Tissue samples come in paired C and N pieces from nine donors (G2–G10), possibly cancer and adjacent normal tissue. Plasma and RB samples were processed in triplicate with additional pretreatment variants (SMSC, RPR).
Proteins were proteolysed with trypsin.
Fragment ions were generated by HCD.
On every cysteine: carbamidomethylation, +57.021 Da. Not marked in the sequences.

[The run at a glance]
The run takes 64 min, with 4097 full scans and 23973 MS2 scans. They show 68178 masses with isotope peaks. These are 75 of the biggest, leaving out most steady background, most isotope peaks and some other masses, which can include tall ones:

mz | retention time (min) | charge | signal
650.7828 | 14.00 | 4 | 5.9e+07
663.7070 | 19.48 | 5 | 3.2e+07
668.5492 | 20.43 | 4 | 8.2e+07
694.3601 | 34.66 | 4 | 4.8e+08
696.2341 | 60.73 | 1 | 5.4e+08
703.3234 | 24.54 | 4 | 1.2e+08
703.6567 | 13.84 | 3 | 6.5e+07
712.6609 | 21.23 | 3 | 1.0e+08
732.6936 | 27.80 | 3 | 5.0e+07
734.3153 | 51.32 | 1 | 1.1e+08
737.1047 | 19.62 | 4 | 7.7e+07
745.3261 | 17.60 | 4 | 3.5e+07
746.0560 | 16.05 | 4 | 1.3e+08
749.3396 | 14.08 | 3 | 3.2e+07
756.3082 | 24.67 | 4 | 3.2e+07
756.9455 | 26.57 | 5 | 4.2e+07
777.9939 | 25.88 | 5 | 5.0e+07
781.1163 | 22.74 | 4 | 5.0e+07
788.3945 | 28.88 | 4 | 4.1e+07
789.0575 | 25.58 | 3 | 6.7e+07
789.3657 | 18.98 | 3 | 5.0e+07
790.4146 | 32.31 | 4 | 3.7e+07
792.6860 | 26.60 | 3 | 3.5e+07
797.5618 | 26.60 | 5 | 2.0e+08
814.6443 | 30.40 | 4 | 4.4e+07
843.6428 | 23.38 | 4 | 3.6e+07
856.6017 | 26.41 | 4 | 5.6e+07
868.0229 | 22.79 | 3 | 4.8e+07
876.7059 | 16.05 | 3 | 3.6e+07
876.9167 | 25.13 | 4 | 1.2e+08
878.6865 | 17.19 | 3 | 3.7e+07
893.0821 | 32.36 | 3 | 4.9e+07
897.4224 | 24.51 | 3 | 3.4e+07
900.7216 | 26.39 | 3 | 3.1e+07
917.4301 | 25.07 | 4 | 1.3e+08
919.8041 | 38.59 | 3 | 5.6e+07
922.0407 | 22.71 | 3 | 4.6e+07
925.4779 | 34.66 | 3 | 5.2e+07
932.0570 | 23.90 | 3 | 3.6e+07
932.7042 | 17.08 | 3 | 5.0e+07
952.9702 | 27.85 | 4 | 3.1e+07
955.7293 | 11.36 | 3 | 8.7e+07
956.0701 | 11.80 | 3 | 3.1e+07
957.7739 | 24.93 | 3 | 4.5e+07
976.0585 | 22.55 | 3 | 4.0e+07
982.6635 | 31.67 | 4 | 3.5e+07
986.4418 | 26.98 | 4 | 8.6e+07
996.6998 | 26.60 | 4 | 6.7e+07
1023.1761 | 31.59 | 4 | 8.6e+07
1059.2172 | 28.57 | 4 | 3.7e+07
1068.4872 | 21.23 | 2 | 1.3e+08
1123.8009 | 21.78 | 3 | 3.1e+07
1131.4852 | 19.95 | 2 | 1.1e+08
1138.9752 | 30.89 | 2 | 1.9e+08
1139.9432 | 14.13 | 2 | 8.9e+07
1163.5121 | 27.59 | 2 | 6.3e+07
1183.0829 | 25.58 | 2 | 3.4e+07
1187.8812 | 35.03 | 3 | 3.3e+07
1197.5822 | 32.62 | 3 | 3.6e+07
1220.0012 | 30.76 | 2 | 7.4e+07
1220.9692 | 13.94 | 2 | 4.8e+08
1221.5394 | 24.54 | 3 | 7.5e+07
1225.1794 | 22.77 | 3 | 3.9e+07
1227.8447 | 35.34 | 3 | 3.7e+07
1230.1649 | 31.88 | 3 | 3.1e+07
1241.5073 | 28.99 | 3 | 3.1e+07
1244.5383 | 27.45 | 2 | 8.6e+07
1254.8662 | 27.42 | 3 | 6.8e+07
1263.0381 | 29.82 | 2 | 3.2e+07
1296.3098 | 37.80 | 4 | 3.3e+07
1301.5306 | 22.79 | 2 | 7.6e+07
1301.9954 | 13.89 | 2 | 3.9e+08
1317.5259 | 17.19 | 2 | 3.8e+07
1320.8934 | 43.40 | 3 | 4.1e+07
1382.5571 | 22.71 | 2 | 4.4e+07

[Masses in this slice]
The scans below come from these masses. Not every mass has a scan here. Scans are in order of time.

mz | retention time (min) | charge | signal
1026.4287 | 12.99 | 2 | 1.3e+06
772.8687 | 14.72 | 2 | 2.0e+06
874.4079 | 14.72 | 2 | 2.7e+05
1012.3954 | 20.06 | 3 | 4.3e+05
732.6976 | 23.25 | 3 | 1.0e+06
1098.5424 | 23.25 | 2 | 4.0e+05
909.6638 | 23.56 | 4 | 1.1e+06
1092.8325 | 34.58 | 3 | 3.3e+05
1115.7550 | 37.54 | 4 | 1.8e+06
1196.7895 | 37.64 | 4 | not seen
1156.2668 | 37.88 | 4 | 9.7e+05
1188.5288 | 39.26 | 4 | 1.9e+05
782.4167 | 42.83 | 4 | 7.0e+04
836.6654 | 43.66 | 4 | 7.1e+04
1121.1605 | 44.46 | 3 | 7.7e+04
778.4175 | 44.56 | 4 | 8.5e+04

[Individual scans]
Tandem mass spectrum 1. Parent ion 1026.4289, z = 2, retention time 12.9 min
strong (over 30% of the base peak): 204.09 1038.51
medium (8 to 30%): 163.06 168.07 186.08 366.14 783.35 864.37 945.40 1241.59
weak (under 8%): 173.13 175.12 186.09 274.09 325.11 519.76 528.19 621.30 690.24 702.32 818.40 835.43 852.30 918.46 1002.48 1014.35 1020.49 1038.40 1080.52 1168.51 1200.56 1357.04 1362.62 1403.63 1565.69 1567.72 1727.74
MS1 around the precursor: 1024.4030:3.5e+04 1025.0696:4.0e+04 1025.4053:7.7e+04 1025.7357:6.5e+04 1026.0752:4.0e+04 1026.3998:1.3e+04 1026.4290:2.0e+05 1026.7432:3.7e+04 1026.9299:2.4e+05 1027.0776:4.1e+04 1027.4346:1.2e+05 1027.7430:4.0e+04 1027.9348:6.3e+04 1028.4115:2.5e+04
Plausible peptides: no peptide assigned

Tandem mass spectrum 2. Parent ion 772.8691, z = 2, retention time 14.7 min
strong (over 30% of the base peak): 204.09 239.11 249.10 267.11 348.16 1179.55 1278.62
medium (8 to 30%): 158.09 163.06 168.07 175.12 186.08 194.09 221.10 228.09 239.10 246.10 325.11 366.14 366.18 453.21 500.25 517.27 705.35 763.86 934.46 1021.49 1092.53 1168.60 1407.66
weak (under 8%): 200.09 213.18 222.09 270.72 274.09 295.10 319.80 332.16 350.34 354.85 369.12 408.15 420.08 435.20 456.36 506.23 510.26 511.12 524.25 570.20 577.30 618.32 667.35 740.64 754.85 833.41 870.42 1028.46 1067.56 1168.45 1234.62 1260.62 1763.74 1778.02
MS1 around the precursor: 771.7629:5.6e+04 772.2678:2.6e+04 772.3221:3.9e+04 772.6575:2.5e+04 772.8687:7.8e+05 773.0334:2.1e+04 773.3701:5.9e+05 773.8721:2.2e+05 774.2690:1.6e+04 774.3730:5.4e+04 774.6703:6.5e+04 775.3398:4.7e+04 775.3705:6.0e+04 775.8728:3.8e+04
Plausible peptides: {"HEVSASTQSTPASSR": "almost certain, 99%"}
Identified fragments:
- 175.12: y1
- 517.27: y5
- 618.32: y6
- 705.35: y7
- 833.41: y8
- 934.46: y9
- 1021.49: y10
- 1092.53: y11
- 1179.55: y12
- 1278.62: y13
- 1407.66: y14
- 267.11: b2
- 366.18: b3
- 453.21: b4
- 524.25: b5
- 1028.46: b10
- 158.09: y1-NH3
- 332.16: y3-NH3
- 500.25: y5-NH3
- 1260.62: y13-H2O
- 249.10: b2-H2O
- 348.16: b3-H2O
- 435.20: b4-H2O
- 506.23: b5-H2O
- 239.11: a2
- 763.86: prec-H2O 2+

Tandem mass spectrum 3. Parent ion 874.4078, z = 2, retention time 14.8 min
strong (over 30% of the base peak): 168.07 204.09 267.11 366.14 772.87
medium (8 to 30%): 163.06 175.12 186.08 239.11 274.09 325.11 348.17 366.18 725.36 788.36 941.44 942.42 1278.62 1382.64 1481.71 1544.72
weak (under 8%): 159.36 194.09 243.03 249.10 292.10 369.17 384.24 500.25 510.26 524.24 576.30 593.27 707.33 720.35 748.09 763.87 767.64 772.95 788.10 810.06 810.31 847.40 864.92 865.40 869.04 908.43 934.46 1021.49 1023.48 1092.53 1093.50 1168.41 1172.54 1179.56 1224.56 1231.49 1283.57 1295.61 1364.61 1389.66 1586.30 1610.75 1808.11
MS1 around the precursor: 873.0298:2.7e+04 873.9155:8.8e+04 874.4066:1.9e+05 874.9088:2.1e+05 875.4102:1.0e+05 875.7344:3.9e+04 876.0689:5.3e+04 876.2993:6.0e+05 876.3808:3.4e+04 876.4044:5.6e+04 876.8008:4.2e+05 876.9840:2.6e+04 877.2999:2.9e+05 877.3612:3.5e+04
Against scan 2, this peptide measures about 203.08 Da heavier. The peaks in common include that scan's b2, b3, b5 and y1. Moved by the same mass: scan 2's y5 to 720.35, y7 to 908.43, y10 to 1224.56, y11 to 1295.61, y12 to 1382.64.
Plausible peptides: {"HEVSASTQSTPASS(+203.08)R": "about even, 50%", "HEVSASTQSTPAS(+203.08)SR": "less likely, 30%", "HEVSASTQS(+203.08)TPASSR": "less likely, 5%"}
Same sequence; the site is what is uncertain.
Identified fragments for the leading candidate:
- 175.12: y1
- 720.35: y5
- 908.43: y7
- 1224.56: y10
- 1295.61: y11
- 1382.64: y12
- 1481.71: y13
- 1610.75: y14
- 267.11: b2
- 366.18: b3
- 524.24: b5
- 1283.57: b13
- 1364.61: y12-H2O
- 249.10: b2-H2O
- 348.17: b3-H2O
- 593.27: b6-H2O
- 239.11: a2
- 865.40: prec-H2O 2+

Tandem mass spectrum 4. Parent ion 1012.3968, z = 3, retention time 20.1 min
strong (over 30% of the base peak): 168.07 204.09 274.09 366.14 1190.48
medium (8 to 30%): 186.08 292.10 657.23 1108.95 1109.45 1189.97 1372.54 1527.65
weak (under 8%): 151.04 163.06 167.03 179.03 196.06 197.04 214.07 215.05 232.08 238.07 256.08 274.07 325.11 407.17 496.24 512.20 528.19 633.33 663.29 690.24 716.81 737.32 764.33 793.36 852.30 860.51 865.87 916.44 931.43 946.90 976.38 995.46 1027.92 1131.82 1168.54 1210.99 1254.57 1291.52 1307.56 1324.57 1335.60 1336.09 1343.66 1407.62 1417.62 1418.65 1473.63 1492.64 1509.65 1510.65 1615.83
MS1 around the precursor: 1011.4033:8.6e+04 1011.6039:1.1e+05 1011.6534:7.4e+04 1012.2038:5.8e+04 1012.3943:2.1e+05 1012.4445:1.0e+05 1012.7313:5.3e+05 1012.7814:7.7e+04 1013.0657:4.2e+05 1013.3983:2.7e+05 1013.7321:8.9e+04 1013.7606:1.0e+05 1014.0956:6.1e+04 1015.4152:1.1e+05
Plausible peptides: {"NGSAAMCHFTTK plus an N-glycan near 1711 Da; its composition is open": "highly likely, 90%"}
Identified fragments:
- 633.33: y5
- 793.36: y6
- 995.46: y8
- 976.38: b9
- 168.07: HexNAc-2H2O oxonium
- 186.08: HexNAc-H2O oxonium
- 204.09: HexNAc oxonium
- 274.09: NeuAc-H2O oxonium
- 292.10: NeuAc oxonium
- 366.14: HexHexNAc oxonium
- 528.19: Hex2HexNAc oxonium
- 657.23: HexHexNAcNeuAc oxonium
- 764.33: Y1 2+
- 865.87: Y2 2+
- 946.90: Y3 2+
- 1027.92: Y4 2+
- 1108.95: Y5 2+
- 1324.57: Y0
- 1527.65: Y1
- 1109.45: Y5 2+ isotope

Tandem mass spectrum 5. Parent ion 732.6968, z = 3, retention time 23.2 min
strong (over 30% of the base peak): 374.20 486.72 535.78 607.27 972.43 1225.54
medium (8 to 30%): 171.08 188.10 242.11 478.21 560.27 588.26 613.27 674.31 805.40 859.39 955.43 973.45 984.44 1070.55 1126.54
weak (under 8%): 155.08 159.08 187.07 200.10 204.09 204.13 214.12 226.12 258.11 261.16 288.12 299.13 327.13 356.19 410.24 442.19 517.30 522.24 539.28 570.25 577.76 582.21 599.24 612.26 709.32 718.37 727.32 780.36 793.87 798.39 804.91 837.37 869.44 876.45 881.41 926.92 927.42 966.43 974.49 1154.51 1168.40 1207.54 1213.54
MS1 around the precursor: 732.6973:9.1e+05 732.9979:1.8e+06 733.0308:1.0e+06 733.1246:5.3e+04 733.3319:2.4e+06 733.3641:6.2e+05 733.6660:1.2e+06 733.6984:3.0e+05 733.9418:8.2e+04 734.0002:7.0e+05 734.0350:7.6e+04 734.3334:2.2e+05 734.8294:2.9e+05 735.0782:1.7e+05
Plausible peptides: {"ATASEQPLAQEPPASGGSPATTK": "highly likely, 90%"}
Identified fragments:
- 517.30: y5
- 718.37: y8
- 805.40: y9
- 876.45: y10
- 1070.55: y12
- 535.78: y12 2+
- 804.91: y17 2+
- 588.26: b6
- 869.44: b9
- 1126.54: b11
- 155.08: b2-H2O
- 226.12: b3-H2O
- 442.19: b5-H2O
- 570.25: b6-H2O
- 560.27: a6
- 242.11: int GSP
- 288.12: int ASE
- 299.13: int GGSP
- 410.24: int QPLA
- 539.28: int PLAQE

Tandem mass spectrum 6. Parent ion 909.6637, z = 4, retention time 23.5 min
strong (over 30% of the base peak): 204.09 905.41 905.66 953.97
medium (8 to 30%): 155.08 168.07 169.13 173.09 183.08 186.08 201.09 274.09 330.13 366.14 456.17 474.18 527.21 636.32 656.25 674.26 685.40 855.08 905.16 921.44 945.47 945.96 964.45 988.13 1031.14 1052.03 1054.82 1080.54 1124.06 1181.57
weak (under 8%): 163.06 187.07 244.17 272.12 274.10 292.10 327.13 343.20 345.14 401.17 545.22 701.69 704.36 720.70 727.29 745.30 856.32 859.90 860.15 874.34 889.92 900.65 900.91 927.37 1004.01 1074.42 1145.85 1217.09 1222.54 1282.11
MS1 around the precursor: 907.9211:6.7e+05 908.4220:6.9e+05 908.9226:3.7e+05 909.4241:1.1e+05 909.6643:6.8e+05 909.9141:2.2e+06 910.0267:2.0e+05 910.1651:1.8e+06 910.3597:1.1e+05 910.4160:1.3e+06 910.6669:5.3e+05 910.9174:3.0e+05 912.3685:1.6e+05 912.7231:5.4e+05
Plausible peptides: {"EASGEAEAEAEEADSGPVPGGERPAGEGQGEPTSRPK": "highly likely, 90%"}
Identified fragments:
- 244.17: y2
- 685.40: y6
- 343.20: y6 2+
- 953.97: y19 2+
- 636.32: y19 3+
- 1052.03: y21 2+
- 701.69: y21 3+
- 1080.54: y22 2+
- 720.70: y22 3+
- 1124.06: y23 2+
- 1181.57: y24 2+
- 1217.09: y25 2+
- 921.44: y28 3+
- 964.45: y29 3+
- 988.13: y30 3+
- 1031.14: y31 3+
- 1054.82: y32 3+
- 1145.85: y35 3+
- 201.09: b2
- 345.14: b4
- 474.18: b5
- 545.22: b6
- 674.26: b7
- 745.30: b8
- 874.34: b9
- 1074.42: b11
- 183.08: b2-H2O
- 327.13: b4-H2O
- 456.17: b5-H2O
- 527.21: b6-H2O
- 656.25: b7-H2O
- 727.29: b8-H2O
- 856.32: b9-H2O
- 927.37: b10-H2O
- 173.09: a2
- 905.16: prec-H2O 4+
- 905.41: prec-NH3 4+
- 155.08: int GP
- 187.07: int GE
- 272.12: int AEA
- 274.10: int SGE
- 330.13: int EAE
- 401.17: int EAEA
- 905.66: prec-NH3 4+ isotope

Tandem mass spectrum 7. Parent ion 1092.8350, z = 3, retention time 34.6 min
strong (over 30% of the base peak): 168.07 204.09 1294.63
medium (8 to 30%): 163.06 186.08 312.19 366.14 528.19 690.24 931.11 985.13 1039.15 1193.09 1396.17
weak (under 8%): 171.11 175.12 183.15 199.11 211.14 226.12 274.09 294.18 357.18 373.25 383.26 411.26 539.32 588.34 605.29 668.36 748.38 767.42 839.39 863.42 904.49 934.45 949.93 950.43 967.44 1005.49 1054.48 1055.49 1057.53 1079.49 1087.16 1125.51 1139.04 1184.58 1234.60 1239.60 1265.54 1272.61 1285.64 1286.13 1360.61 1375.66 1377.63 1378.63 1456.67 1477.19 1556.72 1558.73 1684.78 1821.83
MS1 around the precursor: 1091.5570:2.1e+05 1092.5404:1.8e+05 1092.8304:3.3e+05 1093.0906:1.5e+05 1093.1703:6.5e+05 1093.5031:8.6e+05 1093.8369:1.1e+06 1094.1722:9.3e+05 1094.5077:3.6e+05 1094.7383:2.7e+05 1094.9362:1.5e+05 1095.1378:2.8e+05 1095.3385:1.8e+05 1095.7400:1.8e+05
Plausible peptides: {"QSGLANEGTDAGYLPANSMSSVASGASFSQEGGK at M+1": "about even, 60%"}
Identified fragments:
- 605.29: y6
- 839.39: y8
- 967.44: y10
- 1054.48: y11
- 1125.51: y12
- 949.93: y20 2+
- 1377.63: b14
- 1079.49: y22-NH3 2+
- 1456.67: b15-H2O
- 950.43: y20 2+ isotope
- 1055.49: y11 isotope
- 1378.63: b14 isotope

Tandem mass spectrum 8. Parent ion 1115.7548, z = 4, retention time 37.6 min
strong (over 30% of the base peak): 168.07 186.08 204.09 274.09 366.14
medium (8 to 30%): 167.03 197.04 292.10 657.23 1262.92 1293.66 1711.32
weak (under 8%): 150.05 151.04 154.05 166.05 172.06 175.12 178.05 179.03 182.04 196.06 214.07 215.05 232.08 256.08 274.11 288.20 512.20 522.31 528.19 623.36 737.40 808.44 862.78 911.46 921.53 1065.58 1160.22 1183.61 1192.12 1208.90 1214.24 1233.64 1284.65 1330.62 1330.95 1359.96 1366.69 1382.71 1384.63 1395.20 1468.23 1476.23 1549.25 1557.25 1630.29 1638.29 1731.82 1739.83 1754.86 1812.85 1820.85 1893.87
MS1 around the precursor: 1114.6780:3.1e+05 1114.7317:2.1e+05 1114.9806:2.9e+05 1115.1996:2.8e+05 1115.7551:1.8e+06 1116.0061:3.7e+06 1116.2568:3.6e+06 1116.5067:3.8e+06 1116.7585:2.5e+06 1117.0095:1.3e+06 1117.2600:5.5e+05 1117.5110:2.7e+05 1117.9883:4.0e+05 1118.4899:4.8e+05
Plausible peptides: {"LGLSFNSISAVDNGSLANTPHLR plus an N-glycan near 2077 Da; its composition is open": "highly likely, 90%"}
Identified fragments:
- 175.12: y1
- 288.20: y2
- 522.31: y4
- 623.36: y5
- 737.40: y6
- 808.44: y7
- 921.53: y8
- 1065.58: y10
- 168.07: HexNAc-2H2O oxonium
- 186.08: HexNAc-H2O oxonium
- 204.09: HexNAc oxonium
- 366.14: HexHexNAc oxonium
- 512.20: HexHexNAcFuc oxonium
- 528.19: Hex2HexNAc oxonium
- 862.78: Y1 3+
- 911.46: Y1+Fuc 3+
- 1192.12: Y0 2+
- 1293.66: Y1 2+
- 1366.69: Y1+Fuc 2+
- 1395.20: Y2 2+
- 1468.23: Y2+Fuc 2+
- 1476.23: Y3 2+
- 1557.25: Y4 2+
- 1638.29: Y5 2+

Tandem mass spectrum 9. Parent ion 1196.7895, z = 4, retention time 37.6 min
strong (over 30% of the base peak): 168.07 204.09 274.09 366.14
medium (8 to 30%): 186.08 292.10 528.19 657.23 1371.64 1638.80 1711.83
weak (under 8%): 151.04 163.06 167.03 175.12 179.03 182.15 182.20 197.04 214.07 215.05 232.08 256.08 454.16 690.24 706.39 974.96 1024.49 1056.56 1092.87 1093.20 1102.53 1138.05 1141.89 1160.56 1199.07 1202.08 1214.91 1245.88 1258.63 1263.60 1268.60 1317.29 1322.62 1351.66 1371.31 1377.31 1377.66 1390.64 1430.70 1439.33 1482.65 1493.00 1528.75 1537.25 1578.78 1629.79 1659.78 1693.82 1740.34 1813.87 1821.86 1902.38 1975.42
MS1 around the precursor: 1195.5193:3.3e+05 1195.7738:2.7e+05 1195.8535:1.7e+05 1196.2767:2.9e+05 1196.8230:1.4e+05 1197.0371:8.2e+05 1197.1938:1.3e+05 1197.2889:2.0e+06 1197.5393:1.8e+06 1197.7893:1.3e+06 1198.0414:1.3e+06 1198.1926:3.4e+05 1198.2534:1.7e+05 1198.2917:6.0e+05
Plausible peptides: {"VNGTWLQAGVVSWGEGCAQPNRPGIYTR with an N-glycan of about 1711 Da, composition not settled": "highly likely, 90%"}
Identified fragments:
- 175.12: y1
- 706.39: y6
- 974.96: y17 2+
- 1024.49: y18 2+
- 1102.53: y20 2+
- 1138.05: y21 2+
- 1202.08: y22 2+
- 1258.63: y23 2+
- 1351.66: y24 2+
- 1430.70: y26 2+
- 1056.56: y9-NH3
- 168.07: HexNAc-2H2O oxonium
- 186.08: HexNAc-H2O oxonium
- 204.09: HexNAc oxonium
- 274.09: NeuAc-H2O oxonium
- 292.10: NeuAc oxonium
- 366.14: HexHexNAc oxonium
- 528.19: Hex2HexNAc oxonium
- 657.23: HexHexNAcNeuAc oxonium
- 1092.87: Y1 3+
- 1160.56: Y2 3+
- 1268.60: Y4 3+
- 1322.62: Y5 3+
- 1537.25: Y0 2+
- 1638.80: Y1 2+
- 1740.34: Y2 2+
- 1902.38: Y4 2+
- 1093.20: Y1 3+ isotope

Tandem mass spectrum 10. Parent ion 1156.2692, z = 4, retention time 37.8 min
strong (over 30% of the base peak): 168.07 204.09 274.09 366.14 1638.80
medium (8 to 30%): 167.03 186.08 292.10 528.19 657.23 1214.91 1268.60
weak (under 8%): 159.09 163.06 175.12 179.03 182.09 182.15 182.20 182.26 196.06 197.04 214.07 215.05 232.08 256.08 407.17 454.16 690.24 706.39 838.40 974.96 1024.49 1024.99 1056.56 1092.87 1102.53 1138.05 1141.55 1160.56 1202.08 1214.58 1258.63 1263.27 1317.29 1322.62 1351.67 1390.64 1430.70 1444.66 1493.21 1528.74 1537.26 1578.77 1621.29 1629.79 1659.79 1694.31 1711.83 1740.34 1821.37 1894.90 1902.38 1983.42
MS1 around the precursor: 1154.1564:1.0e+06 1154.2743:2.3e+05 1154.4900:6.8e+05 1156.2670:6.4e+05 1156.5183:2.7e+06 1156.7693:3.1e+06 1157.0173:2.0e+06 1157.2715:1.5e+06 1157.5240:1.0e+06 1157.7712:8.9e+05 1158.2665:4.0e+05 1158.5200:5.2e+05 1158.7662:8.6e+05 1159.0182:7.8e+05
Plausible peptides: {"VNGTWLQAGVVSWGEGCAQPNRPGIYTR carrying about 1549 Da of N-glycan of unsettled composition": "highly likely, 90%"}
Identified fragments:
- 175.12: y1
- 706.39: y6
- 838.40: y15 2+
- 974.96: y17 2+
- 1024.49: y18 2+
- 1102.53: y20 2+
- 1138.05: y21 2+
- 1202.08: y22 2+
- 1258.63: y23 2+
- 1351.67: y24 2+
- 1430.70: y26 2+
- 1056.56: y9-NH3
- 168.07: HexNAc-2H2O oxonium
- 186.08: HexNAc-H2O oxonium
- 204.09: HexNAc oxonium
- 274.09: NeuAc-H2O oxonium
- 292.10: NeuAc oxonium
- 366.14: HexHexNAc oxonium
- 528.19: Hex2HexNAc oxonium
- 657.23: HexHexNAcNeuAc oxonium
- 1092.87: Y1 3+
- 1160.56: Y2 3+
- 1214.58: Y3 3+
- 1268.60: Y4 3+
- 1537.26: Y0 2+
- 1638.80: Y1 2+
- 1740.34: Y2 2+
- 1821.37: Y3 2+
- 1902.38: Y4 2+
- 1983.42: Y5 2+
- 159.09: Imm-W
- 1024.99: y18 2+ isotope
- 1214.91: Y3 3+ isotope

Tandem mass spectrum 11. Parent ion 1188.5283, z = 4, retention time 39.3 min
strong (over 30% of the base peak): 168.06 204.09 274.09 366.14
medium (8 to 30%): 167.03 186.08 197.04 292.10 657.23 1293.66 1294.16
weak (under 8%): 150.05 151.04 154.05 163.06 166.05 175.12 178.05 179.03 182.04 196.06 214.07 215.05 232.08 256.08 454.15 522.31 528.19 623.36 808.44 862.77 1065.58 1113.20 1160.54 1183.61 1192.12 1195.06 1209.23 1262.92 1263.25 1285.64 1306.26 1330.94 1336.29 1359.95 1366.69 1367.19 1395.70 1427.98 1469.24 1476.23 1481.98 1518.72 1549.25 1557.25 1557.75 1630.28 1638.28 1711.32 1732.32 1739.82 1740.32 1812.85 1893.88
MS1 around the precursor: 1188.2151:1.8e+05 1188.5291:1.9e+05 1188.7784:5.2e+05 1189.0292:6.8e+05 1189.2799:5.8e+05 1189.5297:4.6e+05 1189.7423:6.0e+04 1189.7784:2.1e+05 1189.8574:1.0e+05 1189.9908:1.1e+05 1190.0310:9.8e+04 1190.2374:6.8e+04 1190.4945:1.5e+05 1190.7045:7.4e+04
Plausible peptides: {"LGLSFNSISAVDNGSLANTPHLR, glycosylated (about 2368 Da of glycan, composition uncertain)": "highly likely, 90%"}
Identified fragments:
- 175.12: y1
- 522.31: y4
- 623.36: y5
- 808.44: y7
- 1065.58: y10
- 168.06: HexNAc-2H2O oxonium
- 186.08: HexNAc-H2O oxonium
- 204.09: HexNAc oxonium
- 274.09: NeuAc-H2O oxonium
- 292.10: NeuAc oxonium
- 366.14: HexHexNAc oxonium
- 528.19: Hex2HexNAc oxonium
- 657.23: HexHexNAcNeuAc oxonium
- 862.77: Y1 3+
- 1192.12: Y0 2+
- 1293.66: Y1 2+
- 1366.69: Y1+Fuc 2+
- 1476.23: Y3 2+
- 1557.25: Y4 2+
- 1638.28: Y5 2+
- 1294.16: Y1 2+ isotope
- 1367.19: Y1+Fuc 2+ isotope
- 1557.75: Y4 2+ isotope

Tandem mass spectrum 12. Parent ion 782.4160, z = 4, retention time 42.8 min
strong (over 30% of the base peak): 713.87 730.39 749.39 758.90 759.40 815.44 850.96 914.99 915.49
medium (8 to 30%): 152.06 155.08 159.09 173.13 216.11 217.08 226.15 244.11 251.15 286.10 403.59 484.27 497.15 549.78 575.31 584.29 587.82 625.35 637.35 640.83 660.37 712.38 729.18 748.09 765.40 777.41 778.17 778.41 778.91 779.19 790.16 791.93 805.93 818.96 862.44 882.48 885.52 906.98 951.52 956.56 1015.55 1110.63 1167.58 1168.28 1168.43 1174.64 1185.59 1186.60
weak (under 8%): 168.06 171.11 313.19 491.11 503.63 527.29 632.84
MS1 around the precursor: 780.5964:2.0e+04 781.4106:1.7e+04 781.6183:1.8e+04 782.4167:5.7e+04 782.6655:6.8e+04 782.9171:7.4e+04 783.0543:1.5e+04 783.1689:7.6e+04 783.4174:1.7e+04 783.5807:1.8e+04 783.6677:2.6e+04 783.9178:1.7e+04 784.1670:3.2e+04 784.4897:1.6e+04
Plausible peptides: {"LFNHLSAVSESIQALGWVAM(+15.99)APKPGPYVK": "almost certain, 99%"}
Identified fragments:
- 660.37: y6
- 885.52: y8
- 956.56: y9
- 1174.64: y11
- 587.82: y11 2+
- 637.35: y12 2+
- 730.39: y13 2+
- 758.90: y14 2+
- 815.44: y15 2+
- 850.96: y16 2+
- 914.99: y17 2+
- 625.35: b5
- 712.38: b6
- 882.48: b8
- 549.78: b10 2+
- 1185.59: b11
- 713.87: b13 2+
- 749.39: b14 2+
- 805.93: b15 2+
- 1110.63: y11-CH4SO
- 818.96: y16-CH4SO 2+
- 765.40: b7-H2O
- 1167.58: b11-H2O
- 584.29: b11-H2O 2+
- 640.83: b12-H2O 2+
- 155.08: int PG
- 171.11: int AV
- 216.11: int GW-CO
- 217.08: int SE
- 226.15: int PK
- 244.11: int GW
- 251.15: int HL
- 313.19: int IQA
- 159.09: Imm-W
- 759.40: y14 2+ isotope
- 915.49: y17 2+ isotope
- 1186.60: b11 isotope

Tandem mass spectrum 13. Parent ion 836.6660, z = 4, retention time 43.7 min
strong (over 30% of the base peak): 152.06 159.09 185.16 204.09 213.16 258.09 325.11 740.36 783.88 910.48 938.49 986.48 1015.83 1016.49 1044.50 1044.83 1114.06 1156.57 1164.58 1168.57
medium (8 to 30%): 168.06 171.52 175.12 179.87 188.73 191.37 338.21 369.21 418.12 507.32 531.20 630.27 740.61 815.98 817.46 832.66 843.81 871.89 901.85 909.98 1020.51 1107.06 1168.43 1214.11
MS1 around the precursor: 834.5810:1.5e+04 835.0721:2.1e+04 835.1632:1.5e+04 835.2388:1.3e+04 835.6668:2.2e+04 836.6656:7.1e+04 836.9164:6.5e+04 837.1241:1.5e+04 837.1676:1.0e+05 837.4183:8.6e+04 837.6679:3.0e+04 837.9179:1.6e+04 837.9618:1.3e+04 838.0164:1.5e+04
Plausible peptides: {"LVSSPCCIVTSTYGWTANMERIMKAQALR": "highly likely, 90%"}
Identified fragments:
- 175.12: y1
- 817.46: y7
- 909.98: y15 2+
- 938.49: y16 2+
- 1114.06: y19 2+
- 1164.58: y20 2+
- 1214.11: y21 2+
- 986.48: y25 3+
- 1044.50: y27 3+
- 213.16: b2
- 1016.49: b9
- 369.21: b4-H2O
- 185.16: a2
- 258.09: int PC
- 418.12: int PCC
- 531.20: int PCCI
- 630.27: int PCCIV
- 159.09: Imm-W
- 910.48: y15 2+ isotope
- 1044.83: y27 3+ isotope

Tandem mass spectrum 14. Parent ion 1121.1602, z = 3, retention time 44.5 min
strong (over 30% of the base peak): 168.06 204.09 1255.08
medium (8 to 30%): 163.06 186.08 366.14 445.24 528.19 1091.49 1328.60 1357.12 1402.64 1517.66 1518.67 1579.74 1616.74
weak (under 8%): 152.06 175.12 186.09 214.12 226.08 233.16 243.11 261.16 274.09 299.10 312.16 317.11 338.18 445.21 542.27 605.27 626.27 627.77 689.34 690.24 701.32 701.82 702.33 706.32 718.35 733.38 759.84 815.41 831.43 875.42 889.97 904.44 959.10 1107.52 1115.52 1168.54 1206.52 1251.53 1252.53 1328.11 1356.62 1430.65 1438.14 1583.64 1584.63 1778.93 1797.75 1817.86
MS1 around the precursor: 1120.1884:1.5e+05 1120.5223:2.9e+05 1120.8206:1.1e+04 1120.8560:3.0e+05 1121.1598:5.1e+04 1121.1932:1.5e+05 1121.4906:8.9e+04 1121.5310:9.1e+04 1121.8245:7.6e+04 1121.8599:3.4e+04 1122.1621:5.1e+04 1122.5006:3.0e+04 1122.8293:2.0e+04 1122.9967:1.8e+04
Plausible peptides: {"FLNDSIVDPVDSEWFGFYR with an N-glycan of about 1054 Da, composition not settled, taking the precursor as the M+1 isotope peak": "highly likely, 90%"}
Identified fragments:
- 175.12: y1
- 338.18: y2
- 542.27: y4
- 689.34: y5
- 875.42: y6
- 1091.49: y8
- 1206.52: y9
- 1402.64: y11
- 701.82: y11 2+
- 1517.66: y12
- 1616.74: y13
- 261.16: b2
- 904.44: b8
- 233.16: a2
- 168.06: HexNAc-2H2O oxonium
- 186.08: HexNAc-H2O oxonium
- 204.09: HexNAc oxonium
- 366.14: HexHexNAc oxonium
- 528.19: Hex2HexNAc oxonium
- 1255.08: Y1 2+
- 1356.62: Y2 2+
- 1518.67: Y4 2+
- 299.10: int NDS-H2O
- 312.16: int VDP
- 317.11: int NDS
- 702.33: y11 2+ isotope
- 1357.12: Y2 2+ isotope

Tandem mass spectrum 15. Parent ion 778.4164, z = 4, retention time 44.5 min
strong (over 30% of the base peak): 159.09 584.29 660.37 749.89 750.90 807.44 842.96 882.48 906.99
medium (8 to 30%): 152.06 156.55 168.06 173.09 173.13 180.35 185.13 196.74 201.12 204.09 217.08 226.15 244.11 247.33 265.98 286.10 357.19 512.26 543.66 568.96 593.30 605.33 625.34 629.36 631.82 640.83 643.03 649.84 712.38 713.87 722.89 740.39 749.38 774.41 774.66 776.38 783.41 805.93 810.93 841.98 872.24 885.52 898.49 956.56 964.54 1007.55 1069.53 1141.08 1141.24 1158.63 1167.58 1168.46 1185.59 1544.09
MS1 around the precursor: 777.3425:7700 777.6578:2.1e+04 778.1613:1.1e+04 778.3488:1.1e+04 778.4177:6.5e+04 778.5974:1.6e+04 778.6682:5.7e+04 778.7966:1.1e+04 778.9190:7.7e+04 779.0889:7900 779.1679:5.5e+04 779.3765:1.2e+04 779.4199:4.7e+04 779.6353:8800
Relative to scan 12, this peptide measures about 16.00 Da lighter. Shared peaks include that scan's b8, b11, b13 2+, b14 2+, b15 2+, y6, y8 and y9. Moved by the same mass, divided by the ion's charge: that scan's y11 to 1158.63, y12 2+ to 629.36, y14 2+ to 750.90, y15 2+ to 807.44, y16 2+ to 842.96.
Plausible peptides: {"LFNHLSAVSESIQALGWVAMAPKPGPYVK": "almost certain, 99%"}
Identified fragments:
- 660.37: y6
- 885.52: y8
- 956.56: y9
- 1158.63: y11
- 629.36: y12 2+
- 750.90: y14 2+
- 807.44: y15 2+
- 842.96: y16 2+
- 906.99: y17 2+
- 512.26: b4
- 625.34: b5
- 712.38: b6
- 783.41: b7
- 882.48: b8
- 1185.59: b11
- 593.30: b11 2+
- 649.84: b12 2+
- 713.87: b13 2+
- 749.38: b14 2+
- 805.93: b15 2+
- 898.49: y17-NH3 2+
- 357.19: b3-H2O
- 1167.58: b11-H2O
- 584.29: b11-H2O 2+
- 640.83: b12-H2O 2+
- 740.39: b14-H2O 2+
- 1069.53: b20-NH3 2+
- 173.13: int LS-CO
- 185.13: int AL
- 201.12: int LS
- 217.08: int SE
- 226.15: int PK
- 244.11: int GW
- 159.09: Imm-W
- 749.89: b14 2+ isotope

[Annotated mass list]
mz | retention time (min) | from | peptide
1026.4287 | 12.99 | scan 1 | unassigned
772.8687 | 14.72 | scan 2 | HEVSASTQSTPASSR
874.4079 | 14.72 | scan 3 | HEVSASTQSTPASS(+203.08)R (site uncertain)
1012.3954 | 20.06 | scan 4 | NGSAAMCHFTTK with an N-glycan of about 1711 Da, composition not settled
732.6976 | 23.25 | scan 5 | ATASEQPLAQEPPASGGSPATTK
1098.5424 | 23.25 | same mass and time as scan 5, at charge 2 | ATASEQPLAQEPPASGGSPATTK
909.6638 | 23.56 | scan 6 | EASGEAEAEAEEADSGPVPGGERPAGEGQGEPTSRPK
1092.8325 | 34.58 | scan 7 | QSGLANEGTDAGYLPANSMSSVASGASFSQEGGK at M+1 (uncertain)
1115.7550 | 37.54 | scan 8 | LGLSFNSISAVDNGSLANTPHLR with an N-glycan of about 2077 Da, composition not settled
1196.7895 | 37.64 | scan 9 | VNGTWLQAGVVSWGEGCAQPNRPGIYTR, glycosylated (about 1711 Da of glycan, composition uncertain)
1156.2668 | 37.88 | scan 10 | VNGTWLQAGVVSWGEGCAQPNRPGIYTR plus an N-glycan near 1549 Da; its composition is open
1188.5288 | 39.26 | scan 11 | LGLSFNSISAVDNGSLANTPHLR plus an N-glycan near 2368 Da; its composition is open
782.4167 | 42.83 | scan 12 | LFNHLSAVSESIQALGWVAM(+15.99)APKPGPYVK
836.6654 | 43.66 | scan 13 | LVSSPCCIVTSTYGWTANMERIMKAQALR
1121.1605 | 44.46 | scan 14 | FLNDSIVDPVDSEWFGFYR, glycosylated (about 1054 Da of glycan, composition uncertain), taking the precursor as the M+1 isotope peak
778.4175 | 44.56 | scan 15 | LFNHLSAVSESIQALGWVAMAPKPGPYVK